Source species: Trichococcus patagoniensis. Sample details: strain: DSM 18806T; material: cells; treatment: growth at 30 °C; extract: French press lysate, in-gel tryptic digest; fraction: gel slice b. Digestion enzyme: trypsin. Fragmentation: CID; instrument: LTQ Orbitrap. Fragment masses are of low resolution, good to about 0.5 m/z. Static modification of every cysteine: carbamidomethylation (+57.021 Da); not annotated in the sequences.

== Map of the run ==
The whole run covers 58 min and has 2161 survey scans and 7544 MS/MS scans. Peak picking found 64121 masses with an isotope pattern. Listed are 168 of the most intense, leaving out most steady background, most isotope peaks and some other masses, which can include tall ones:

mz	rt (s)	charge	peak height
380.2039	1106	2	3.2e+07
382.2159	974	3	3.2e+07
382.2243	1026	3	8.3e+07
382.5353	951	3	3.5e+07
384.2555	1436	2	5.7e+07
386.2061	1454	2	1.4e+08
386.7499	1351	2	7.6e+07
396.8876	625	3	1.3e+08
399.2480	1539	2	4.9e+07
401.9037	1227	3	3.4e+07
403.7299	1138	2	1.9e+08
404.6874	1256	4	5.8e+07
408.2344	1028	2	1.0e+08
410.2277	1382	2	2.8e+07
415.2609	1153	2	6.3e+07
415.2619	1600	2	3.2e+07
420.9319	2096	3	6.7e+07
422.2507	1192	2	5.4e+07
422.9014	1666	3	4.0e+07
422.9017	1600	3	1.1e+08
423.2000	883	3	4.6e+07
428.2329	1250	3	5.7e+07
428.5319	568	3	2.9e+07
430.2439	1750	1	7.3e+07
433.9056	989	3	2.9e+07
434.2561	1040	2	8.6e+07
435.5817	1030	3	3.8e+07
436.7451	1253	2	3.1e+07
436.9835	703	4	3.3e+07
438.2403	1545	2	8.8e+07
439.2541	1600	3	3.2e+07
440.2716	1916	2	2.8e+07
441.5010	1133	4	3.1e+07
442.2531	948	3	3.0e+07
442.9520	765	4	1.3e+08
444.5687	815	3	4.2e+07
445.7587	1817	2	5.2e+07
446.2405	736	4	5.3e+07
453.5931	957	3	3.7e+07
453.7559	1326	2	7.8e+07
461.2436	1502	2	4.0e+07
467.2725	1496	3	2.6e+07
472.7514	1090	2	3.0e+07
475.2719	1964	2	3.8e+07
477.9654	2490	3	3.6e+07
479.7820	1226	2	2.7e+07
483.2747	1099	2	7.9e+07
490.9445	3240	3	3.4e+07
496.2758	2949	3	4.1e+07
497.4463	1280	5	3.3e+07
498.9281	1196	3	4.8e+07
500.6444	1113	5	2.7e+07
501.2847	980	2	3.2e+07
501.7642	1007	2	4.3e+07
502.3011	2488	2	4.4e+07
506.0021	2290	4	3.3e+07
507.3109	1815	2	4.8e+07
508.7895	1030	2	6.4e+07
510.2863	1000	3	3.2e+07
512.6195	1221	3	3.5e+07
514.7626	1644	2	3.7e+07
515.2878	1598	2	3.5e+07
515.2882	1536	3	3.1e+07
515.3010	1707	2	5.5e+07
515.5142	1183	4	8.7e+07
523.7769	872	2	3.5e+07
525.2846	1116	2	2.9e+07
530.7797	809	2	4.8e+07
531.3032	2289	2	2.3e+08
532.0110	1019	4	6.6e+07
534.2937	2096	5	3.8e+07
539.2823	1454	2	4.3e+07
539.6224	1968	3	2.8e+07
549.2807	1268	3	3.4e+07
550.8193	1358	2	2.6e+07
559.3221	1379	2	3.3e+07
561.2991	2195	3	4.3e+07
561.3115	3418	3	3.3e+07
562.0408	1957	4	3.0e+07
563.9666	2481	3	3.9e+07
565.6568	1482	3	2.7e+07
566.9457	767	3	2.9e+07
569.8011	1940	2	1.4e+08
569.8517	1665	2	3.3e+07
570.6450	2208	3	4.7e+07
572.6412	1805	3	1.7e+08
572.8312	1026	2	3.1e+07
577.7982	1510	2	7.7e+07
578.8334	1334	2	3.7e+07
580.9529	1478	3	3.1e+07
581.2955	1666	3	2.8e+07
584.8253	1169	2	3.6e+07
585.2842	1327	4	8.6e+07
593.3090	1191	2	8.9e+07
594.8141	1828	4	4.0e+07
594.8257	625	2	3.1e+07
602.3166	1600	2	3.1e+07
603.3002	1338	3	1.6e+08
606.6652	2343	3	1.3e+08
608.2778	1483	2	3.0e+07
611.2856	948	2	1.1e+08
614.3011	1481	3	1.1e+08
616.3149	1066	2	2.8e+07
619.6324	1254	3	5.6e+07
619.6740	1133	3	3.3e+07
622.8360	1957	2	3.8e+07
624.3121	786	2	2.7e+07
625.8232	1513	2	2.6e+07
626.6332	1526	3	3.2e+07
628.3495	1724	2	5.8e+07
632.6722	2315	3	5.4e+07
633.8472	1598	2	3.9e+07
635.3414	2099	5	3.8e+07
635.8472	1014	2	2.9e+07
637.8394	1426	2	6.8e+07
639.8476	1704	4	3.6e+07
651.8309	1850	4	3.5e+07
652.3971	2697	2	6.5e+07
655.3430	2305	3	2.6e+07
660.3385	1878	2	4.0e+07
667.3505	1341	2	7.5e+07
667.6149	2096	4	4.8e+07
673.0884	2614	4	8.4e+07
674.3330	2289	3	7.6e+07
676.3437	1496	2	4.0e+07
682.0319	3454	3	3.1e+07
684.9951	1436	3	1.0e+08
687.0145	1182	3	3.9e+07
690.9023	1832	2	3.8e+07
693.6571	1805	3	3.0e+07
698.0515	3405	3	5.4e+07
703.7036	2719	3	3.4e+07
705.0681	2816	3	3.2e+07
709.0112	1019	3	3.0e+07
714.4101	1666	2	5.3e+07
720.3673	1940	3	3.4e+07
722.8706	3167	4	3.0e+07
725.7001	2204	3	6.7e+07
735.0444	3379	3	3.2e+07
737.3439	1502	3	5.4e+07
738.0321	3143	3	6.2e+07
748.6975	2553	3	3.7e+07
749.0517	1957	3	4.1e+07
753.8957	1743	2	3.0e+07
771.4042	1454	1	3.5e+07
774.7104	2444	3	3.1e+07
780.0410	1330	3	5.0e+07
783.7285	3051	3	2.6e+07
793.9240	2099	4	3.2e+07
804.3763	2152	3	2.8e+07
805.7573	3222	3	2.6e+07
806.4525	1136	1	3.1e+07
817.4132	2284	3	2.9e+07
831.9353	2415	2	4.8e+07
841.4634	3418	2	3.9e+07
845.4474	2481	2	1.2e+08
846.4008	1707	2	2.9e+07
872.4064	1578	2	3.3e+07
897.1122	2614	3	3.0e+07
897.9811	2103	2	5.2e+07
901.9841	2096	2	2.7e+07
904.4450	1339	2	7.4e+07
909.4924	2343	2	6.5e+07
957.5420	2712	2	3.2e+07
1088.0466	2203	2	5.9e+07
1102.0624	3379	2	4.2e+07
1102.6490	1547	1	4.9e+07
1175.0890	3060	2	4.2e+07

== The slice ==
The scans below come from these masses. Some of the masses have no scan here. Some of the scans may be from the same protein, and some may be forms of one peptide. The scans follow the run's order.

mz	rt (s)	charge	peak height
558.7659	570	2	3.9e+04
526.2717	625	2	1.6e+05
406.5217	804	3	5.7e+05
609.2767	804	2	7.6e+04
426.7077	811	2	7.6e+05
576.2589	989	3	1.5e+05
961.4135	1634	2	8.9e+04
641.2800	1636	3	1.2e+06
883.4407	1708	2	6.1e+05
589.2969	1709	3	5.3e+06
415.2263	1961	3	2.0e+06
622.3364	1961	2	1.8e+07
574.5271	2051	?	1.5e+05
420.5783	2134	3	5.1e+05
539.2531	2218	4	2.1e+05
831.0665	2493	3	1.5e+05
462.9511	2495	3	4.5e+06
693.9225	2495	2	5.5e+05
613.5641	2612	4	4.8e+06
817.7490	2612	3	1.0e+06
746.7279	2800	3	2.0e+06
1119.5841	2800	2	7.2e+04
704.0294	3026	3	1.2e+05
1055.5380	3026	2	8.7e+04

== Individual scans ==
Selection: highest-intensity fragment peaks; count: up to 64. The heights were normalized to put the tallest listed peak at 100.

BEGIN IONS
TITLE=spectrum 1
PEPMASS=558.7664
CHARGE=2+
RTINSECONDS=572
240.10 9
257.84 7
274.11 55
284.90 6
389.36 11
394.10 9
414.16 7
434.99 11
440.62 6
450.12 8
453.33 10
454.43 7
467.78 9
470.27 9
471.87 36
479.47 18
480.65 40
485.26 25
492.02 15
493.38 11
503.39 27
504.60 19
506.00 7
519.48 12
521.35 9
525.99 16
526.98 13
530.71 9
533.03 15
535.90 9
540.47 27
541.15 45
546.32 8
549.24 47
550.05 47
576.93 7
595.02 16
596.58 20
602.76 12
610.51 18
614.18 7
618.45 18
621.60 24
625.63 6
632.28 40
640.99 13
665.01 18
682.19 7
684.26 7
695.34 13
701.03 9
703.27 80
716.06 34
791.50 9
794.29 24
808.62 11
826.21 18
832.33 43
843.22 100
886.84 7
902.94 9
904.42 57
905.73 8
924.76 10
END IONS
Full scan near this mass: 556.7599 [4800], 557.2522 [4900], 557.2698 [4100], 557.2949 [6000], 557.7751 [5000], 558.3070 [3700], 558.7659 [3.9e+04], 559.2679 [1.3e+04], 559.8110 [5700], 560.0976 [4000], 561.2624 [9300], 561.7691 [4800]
Top candidate: VGQEAENDVR (confident)
Explained peaks:
y2: 274.11
b4: 414.16
y8^2+: 480.65
b5: 485.26
parent-18^2+: 550.05
b6: 614.18
y5: 632.28
y6: 703.27
b8-17: 826.21
y7: 832.33
b8: 843.22

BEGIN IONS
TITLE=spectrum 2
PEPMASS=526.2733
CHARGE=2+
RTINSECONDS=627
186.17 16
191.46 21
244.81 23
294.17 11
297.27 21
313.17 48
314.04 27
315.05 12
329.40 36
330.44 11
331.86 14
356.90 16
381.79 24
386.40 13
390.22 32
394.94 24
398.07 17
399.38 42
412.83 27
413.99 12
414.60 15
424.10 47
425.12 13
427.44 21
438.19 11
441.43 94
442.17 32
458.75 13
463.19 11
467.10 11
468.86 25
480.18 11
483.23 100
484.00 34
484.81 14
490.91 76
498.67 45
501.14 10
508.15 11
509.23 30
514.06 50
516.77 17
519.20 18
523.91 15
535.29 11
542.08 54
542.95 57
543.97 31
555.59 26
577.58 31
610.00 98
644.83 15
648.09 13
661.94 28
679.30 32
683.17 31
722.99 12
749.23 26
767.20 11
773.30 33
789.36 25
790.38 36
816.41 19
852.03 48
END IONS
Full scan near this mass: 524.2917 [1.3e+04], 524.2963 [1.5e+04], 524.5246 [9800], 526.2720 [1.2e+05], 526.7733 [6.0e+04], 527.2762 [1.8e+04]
Top candidate: AKELGYKGGE (confident)
Explained peaks:
y4: 390.22
b4-18 or b8^2+: 424.10
b4: 442.17
y9^2+: 490.91
y6: 610.00
b7: 790.38
y8: 852.03

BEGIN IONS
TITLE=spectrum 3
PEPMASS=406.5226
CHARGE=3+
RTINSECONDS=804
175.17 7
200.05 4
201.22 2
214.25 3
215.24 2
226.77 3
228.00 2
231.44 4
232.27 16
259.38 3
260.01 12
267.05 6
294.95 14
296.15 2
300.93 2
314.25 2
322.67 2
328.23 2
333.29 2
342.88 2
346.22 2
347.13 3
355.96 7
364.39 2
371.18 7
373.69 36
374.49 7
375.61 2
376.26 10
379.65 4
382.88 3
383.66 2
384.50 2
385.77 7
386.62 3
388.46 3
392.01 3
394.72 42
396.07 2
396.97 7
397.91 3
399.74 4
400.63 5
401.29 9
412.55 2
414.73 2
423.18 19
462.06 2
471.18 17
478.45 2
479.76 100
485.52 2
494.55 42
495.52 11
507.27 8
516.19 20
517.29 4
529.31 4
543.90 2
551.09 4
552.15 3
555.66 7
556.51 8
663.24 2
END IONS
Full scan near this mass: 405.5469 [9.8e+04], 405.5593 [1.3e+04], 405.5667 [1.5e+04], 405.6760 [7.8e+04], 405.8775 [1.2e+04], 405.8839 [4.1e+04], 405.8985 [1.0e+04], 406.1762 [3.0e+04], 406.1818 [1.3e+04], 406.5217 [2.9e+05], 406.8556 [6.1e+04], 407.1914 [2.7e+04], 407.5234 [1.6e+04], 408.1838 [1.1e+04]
Top candidate: CVLSNHMSNR (confident)
Explained peaks:
y1: 175.17
a2: 232.27
b2: 260.01
y3: 376.26
y7^2+: 423.18
y8^2+: 479.76
y4: 507.27
y9^2+: 529.31

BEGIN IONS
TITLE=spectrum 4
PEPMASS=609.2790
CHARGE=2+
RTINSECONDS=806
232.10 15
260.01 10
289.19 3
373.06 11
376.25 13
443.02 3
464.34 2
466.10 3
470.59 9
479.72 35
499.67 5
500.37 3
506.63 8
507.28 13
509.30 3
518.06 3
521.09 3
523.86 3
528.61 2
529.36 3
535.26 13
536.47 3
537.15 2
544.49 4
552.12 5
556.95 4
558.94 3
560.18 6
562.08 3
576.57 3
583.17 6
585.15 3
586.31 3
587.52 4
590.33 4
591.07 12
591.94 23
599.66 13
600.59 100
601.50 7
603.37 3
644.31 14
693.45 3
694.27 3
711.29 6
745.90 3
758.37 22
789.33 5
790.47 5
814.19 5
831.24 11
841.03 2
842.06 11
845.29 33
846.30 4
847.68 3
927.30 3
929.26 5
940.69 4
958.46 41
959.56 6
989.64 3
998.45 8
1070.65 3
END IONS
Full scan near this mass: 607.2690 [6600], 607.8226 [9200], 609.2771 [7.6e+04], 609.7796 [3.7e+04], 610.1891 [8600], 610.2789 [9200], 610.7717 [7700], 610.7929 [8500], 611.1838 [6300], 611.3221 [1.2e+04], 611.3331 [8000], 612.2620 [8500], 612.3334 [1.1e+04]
Same neutral mass as scan 3, at another charge and at about the same time. Shared peaks include that scan's b2, y3, y4 and y8^2+.
Top candidate: CVLSNHMSNR (confident)
Explained peaks:
a2: 232.10
b2: 260.01
y2: 289.19
b3: 373.06
y3: 376.25
y8^2+: 479.72
y4: 507.28
parent-18^2+: 600.59
y5: 644.31
b6: 711.29
y6: 758.37
y7: 845.29
y7 iso1: 846.30
b8: 929.26
y8: 958.46
y8 iso1: 959.56

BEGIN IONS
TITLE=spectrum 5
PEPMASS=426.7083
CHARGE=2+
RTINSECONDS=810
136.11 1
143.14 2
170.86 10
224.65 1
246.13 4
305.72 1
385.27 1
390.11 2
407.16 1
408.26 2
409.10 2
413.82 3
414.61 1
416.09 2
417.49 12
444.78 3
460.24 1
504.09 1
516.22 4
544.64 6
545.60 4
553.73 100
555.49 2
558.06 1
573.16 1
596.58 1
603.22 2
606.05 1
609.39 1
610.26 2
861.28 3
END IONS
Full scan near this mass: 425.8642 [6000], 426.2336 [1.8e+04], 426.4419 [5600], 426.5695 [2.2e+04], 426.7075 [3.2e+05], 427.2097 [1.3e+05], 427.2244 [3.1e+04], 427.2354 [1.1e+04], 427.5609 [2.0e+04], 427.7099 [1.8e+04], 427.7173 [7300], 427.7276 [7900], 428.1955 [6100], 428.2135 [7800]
Top candidate: ELGYKGGE (leaning)
Explained peaks:
y4: 390.11
parent-18^2+: 417.49
y5: 553.73
y6: 610.26

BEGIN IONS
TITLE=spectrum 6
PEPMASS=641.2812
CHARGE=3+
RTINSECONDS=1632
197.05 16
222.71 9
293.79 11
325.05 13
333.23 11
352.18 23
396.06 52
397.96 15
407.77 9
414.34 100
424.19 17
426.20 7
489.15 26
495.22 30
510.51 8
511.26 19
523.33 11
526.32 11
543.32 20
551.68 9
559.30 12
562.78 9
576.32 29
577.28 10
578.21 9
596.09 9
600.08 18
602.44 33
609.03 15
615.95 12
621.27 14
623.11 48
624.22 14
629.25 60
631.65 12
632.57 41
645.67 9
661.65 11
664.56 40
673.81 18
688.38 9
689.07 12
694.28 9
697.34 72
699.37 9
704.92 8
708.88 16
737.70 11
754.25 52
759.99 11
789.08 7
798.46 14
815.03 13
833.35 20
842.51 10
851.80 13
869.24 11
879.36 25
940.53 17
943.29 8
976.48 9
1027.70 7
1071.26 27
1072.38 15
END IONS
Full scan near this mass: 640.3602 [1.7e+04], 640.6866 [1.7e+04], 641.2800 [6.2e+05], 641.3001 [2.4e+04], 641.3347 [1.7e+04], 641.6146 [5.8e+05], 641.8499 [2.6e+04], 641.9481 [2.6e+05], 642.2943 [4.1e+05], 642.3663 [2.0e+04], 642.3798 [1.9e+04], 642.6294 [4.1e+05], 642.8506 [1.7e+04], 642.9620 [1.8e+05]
Top candidate: EGNDLYHEMQESGVGEK (confident)
Explained peaks:
y3: 333.23
y5: 489.15
b5-18: 511.26
y6-17: 559.30
y6: 576.32
y6 iso1: 577.28
y11^2+: 615.95
b11^2+: 673.81
y12^2+: 697.34
y13^2+: 754.25
b15-18^2+: 815.03
y8: 833.35

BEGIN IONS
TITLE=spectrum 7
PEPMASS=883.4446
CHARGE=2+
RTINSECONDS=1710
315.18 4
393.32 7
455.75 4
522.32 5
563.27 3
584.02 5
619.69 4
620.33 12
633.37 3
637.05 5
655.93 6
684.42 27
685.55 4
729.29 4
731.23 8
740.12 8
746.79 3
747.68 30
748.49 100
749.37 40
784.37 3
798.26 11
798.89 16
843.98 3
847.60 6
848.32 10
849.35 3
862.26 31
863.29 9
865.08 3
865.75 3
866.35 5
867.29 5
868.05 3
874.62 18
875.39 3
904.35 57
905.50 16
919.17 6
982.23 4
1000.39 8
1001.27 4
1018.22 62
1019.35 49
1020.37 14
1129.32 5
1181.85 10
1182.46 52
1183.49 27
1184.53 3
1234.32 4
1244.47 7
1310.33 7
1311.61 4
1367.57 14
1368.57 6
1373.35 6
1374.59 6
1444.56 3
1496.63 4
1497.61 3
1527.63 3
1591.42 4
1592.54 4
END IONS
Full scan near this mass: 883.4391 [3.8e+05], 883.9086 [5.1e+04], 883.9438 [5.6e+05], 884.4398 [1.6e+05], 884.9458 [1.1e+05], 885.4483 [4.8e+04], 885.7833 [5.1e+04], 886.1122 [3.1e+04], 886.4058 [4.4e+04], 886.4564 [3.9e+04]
Top candidate: GIVEGKYDGVPEEAFR (confident)
Explained peaks:
y3: 393.32
y4: 522.32
y11^2+: 655.93
y12^2+: 684.42
b7-18: 729.29
y6-17: 731.23
y6: 748.49
y6 iso1: 749.37
y14^2+: 798.89
b8: 862.26
b8 iso1: 863.29
parent-18^2+: 874.62
y8: 904.35
y8 iso1: 905.50
b9: 919.17
b10-18: 1000.39
b10-18 iso1: 1001.27
b10: 1018.22
y9: 1019.35
y9 iso1: 1020.37
y10: 1182.46
y10 iso1: 1183.49
b12: 1244.47
y12: 1367.57
y12 iso1: 1368.57
b14: 1444.56
y13: 1496.63
y13 iso1: 1497.61

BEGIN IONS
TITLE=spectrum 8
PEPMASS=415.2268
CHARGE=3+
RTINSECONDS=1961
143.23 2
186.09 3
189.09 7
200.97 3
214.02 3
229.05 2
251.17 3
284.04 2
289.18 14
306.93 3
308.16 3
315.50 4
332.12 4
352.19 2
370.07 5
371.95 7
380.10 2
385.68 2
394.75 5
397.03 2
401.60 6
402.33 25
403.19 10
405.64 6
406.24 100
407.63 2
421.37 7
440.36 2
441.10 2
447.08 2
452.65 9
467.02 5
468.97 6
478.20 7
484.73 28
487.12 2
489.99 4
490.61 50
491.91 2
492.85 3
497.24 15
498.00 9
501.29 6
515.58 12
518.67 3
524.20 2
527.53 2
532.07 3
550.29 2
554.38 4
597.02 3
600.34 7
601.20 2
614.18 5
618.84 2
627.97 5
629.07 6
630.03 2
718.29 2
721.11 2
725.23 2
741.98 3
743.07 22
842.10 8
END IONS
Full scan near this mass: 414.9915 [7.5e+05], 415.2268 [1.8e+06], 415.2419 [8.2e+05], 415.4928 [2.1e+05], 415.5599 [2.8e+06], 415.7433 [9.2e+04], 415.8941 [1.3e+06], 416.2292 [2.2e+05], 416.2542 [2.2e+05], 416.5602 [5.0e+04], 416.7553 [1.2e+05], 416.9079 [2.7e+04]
Top candidate: NVGTIEEVLNR (confident)
Explained peaks:
a2: 186.09
b2: 214.02
y2: 289.18
y6^2+: 380.10
y3: 402.33
y8^2+: 487.12
y4: 501.29
y9^2+: 515.58
b6: 614.18
b7: 743.07
b8: 842.10

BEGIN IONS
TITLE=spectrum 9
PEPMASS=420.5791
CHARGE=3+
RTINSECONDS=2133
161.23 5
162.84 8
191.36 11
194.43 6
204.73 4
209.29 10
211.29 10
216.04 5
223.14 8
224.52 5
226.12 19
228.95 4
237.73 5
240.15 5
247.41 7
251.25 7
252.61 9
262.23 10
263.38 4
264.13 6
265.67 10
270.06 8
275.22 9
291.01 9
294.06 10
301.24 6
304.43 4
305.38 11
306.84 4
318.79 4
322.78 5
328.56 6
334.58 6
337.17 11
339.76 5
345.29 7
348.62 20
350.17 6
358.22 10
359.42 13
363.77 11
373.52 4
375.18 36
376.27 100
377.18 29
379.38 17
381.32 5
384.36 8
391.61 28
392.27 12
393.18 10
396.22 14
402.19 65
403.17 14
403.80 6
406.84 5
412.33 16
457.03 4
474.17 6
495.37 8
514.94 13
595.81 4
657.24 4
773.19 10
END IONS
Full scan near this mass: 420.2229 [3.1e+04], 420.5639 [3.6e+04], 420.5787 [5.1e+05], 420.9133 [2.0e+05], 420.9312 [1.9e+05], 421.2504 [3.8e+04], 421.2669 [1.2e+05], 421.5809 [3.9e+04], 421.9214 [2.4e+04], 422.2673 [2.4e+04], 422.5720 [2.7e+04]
Top candidate: no peptide assigned

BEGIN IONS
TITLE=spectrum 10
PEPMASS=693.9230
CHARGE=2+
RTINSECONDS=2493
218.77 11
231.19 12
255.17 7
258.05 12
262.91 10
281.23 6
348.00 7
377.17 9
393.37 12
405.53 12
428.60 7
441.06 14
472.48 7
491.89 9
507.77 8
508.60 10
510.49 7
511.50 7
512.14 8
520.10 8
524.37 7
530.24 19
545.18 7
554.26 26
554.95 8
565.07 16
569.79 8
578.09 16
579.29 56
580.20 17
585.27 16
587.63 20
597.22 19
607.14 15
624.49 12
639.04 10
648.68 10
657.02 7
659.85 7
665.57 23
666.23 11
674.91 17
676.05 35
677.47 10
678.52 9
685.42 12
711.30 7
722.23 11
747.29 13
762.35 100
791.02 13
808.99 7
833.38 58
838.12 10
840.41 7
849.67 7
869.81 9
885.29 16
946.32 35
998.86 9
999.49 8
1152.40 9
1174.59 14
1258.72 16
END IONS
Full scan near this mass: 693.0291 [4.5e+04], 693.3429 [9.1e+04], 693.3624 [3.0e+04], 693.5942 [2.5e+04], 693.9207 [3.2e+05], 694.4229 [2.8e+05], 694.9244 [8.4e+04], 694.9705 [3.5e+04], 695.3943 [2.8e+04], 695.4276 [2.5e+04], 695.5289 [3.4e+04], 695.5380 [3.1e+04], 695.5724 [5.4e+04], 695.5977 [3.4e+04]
Top candidate: VIDLLAPYLKGGK (confident)
Explained peaks:
b4: 441.06
y10^2+: 530.24
b5: 554.26
b6-18: 607.14
b7: 722.23
y7: 762.35
y8: 833.38
b8: 885.29
y9: 946.32
y11: 1174.59

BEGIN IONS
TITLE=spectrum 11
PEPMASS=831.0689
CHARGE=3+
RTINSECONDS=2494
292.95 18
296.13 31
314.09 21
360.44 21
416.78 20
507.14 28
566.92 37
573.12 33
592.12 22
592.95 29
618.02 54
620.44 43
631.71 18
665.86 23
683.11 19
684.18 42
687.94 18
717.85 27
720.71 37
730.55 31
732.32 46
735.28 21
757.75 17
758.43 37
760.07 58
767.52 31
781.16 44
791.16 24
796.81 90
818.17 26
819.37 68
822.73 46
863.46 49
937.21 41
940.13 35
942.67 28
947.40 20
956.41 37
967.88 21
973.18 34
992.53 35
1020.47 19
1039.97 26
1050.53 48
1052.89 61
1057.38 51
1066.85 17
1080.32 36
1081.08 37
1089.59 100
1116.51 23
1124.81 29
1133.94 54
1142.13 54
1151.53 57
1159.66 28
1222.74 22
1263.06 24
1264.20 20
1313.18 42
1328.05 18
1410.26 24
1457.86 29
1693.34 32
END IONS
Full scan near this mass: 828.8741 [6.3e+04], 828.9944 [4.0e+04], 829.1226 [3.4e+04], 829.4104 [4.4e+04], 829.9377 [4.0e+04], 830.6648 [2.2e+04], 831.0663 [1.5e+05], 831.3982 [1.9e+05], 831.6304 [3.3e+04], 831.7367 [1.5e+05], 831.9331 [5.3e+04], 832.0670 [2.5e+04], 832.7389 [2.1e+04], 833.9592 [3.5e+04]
Top candidate: ELATGFFYKDPTEDEQLFGQR (confident)
Explained peaks:
b3-18: 296.13
b3: 314.09
y3: 360.44
y4: 507.14
y5: 620.44
y12^2+: 717.85
y14^2+: 863.46
y15^2+: 937.21
y8: 992.53
b18^2+: 1066.85
y18^2+: 1089.59
y19-17^2+ or y19-18^2+: 1116.51
y19^2+: 1124.81
y10: 1222.74

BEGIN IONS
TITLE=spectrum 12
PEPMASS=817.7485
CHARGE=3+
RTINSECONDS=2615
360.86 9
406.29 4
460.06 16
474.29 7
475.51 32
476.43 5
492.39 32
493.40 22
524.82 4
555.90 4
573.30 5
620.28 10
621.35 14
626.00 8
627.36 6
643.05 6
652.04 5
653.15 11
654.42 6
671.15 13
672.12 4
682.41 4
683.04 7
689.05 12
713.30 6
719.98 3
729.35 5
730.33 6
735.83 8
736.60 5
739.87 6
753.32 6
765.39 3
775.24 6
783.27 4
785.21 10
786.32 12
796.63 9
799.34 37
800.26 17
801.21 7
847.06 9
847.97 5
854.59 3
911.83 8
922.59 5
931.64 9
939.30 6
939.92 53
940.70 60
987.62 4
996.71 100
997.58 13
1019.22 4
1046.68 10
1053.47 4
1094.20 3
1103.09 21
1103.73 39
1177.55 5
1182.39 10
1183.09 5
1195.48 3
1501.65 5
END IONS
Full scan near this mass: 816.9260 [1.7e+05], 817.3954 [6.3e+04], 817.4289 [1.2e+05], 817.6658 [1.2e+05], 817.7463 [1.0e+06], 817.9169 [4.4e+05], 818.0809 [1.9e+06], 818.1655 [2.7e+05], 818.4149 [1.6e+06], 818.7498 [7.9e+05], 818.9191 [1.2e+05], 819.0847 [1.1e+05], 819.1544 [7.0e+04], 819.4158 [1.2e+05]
Top candidate: VFNVLGETIDLKGDMPEDFRR (confident)
Explained peaks:
b4: 460.06
b5: 573.30
y16-18^3+ or y16-17^3+: 621.35
y10^2+: 626.00
y11^2+: 682.41
y12^2+: 739.87
y13^2+: 796.63
y14^2+: 847.06
y15^2+: 911.83
y16^2+: 939.92
y17^2+: 996.71
y19^2+: 1103.09
b14: 1501.65

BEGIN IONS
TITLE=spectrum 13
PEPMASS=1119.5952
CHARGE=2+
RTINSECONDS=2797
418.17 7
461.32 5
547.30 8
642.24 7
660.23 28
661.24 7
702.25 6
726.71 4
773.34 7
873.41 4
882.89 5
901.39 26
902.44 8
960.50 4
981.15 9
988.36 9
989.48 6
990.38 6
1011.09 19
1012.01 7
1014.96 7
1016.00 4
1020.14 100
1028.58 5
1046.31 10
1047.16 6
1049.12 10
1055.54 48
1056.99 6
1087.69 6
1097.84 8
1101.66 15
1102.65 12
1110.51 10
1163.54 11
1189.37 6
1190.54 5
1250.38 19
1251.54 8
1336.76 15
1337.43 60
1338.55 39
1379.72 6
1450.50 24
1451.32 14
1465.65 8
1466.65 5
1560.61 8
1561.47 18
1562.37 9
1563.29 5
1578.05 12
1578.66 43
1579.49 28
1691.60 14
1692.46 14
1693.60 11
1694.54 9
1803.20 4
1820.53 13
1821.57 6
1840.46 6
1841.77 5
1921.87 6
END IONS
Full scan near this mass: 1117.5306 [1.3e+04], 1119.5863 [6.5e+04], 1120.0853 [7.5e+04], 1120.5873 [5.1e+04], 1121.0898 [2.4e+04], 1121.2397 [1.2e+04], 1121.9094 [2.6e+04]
Top candidate: KAPTFDQLSSNFEILETGIK (confident)
Explained peaks:
y4: 418.17
y5: 547.30
y6 or b6: 660.23
y7: 773.34
a8: 873.41
b8: 901.39
a9: 960.50
b9: 988.36
b9 iso1: 989.48
y18-18^2+: 1011.09
y18^2+: 1020.14
b19^2+ or y19-18^2+: 1046.31
y9: 1049.12
y19^2+: 1055.54
parent-18^2+: 1110.51
y10: 1163.54
b11: 1189.37
b11 iso1: 1190.54
y11: 1250.38
y11 iso1: 1251.54
y12: 1337.43
y12 iso1: 1338.55
y13: 1450.50
y13 iso1: 1451.32
b13: 1465.65
b13 iso1: 1466.65
b14-18 or y14-18: 1560.61
b14-17 or y14-17: 1561.47
y14: 1578.66
y14 iso1: 1579.49
b15: 1691.60
b15 iso1: 1692.46
b16: 1820.53
b16 iso1: 1821.57
b17: 1921.87

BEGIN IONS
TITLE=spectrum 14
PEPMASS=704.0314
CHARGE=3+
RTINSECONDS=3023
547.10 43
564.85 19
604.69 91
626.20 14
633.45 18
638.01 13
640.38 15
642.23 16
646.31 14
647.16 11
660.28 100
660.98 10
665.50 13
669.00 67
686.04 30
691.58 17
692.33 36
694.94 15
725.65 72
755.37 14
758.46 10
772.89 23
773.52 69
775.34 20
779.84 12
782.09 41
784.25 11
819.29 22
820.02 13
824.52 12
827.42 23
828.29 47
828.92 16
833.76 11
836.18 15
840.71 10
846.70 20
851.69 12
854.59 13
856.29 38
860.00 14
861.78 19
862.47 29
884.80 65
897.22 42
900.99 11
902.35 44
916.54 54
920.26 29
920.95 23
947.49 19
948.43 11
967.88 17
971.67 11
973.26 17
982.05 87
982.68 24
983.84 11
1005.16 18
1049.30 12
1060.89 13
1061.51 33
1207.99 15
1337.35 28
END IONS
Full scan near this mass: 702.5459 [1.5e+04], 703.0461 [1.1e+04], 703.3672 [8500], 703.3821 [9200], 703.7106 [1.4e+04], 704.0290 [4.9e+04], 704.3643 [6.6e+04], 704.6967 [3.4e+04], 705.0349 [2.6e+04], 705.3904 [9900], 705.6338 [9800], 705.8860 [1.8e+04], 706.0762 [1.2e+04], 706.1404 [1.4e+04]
Relative to scan 13, the neutral mass is about 128.10 Da lighter. The peaks in common include scan 13's y5 and y9. Shifted by that mass: scan 13's b11 to 1061.51 (b10 here).
Top candidate: APTFDQLSSNFEILETGIK (confident)
Explained peaks:
y5: 547.10
b11^2+: 604.69
y11^2+: 626.20
y6-18 or b6-18: 642.23
y6: 660.28
b12^2+ or y12^2+: 669.00
b13^2+ or y13^2+: 725.65
y7-18 or b7-18: 755.37
y7 or b14-18^2+: 773.52
b14^2+: 782.09
b15^2+: 846.70
b16^2+: 897.22
y8: 902.35
y16^2+: 920.95
b9: 947.49
b9 iso1: 948.43
y17^2+: 971.67
b18^2+: 982.68
y9: 1049.30
b10: 1061.51
b12 or y12: 1337.35

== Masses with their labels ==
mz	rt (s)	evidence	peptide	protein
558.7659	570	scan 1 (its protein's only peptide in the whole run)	VGQEAENDVR	BREX system P-loop protein BrxC (A0A2T5IHR1) (rests on one peptide)
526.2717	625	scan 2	AKELGYKGGE	atpD
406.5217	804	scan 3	CVLSNHMSNR	Putative protease (A0A2T5IPK9)
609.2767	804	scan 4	CVLSNHMSNR	Putative protease (A0A2T5IPK9)
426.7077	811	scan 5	ELGYKGGE (uncertain)	atpD, if the peptide is right
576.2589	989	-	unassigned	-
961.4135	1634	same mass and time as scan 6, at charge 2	EGNDLYHEMQESGVGEK	atpD
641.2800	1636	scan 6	EGNDLYHEMQESGVGEK	atpD
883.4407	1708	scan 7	GIVEGKYDGVPEEAFR	atpD
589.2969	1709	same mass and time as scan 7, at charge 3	GIVEGKYDGVPEEAFR	atpD
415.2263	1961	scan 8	NVGTIEEVLNR	atpD
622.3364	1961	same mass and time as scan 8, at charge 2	NVGTIEEVLNR	atpD
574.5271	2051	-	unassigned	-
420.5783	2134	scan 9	unassigned	-
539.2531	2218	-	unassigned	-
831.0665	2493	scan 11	ELATGFFYKDPTEDEQLFGQR	Putative protease (A0A2T5IPK9)
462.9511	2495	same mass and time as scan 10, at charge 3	VIDLLAPYLKGGK	atpD
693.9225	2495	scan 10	VIDLLAPYLKGGK	atpD
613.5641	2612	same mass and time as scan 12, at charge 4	VFNVLGETIDLKGDMPEDFRR	atpD
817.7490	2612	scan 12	VFNVLGETIDLKGDMPEDFRR	atpD
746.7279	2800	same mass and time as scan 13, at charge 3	KAPTFDQLSSNFEILETGIK	atpD
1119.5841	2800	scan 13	KAPTFDQLSSNFEILETGIK	atpD
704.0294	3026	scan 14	APTFDQLSSNFEILETGIK	atpD
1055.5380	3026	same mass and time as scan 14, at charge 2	APTFDQLSSNFEILETGIK	atpD

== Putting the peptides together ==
- Scans 2, 6, 7, 8, 10, 12, 13 and 14: 8 peptides of ATP synthase subunit beta (atpD, A0A2T5IN88). These scans cover residues 97-117, 123-155, 196-212 and 441-477 of its 477 residues. Scan 5 may belong here too.
- Scans 3, 4 and 11: 2 peptides of Putative protease (C8U37_103151, A0A2T5IPK9). These scans cover residues 180-189 and 303-323 of its 412 residues.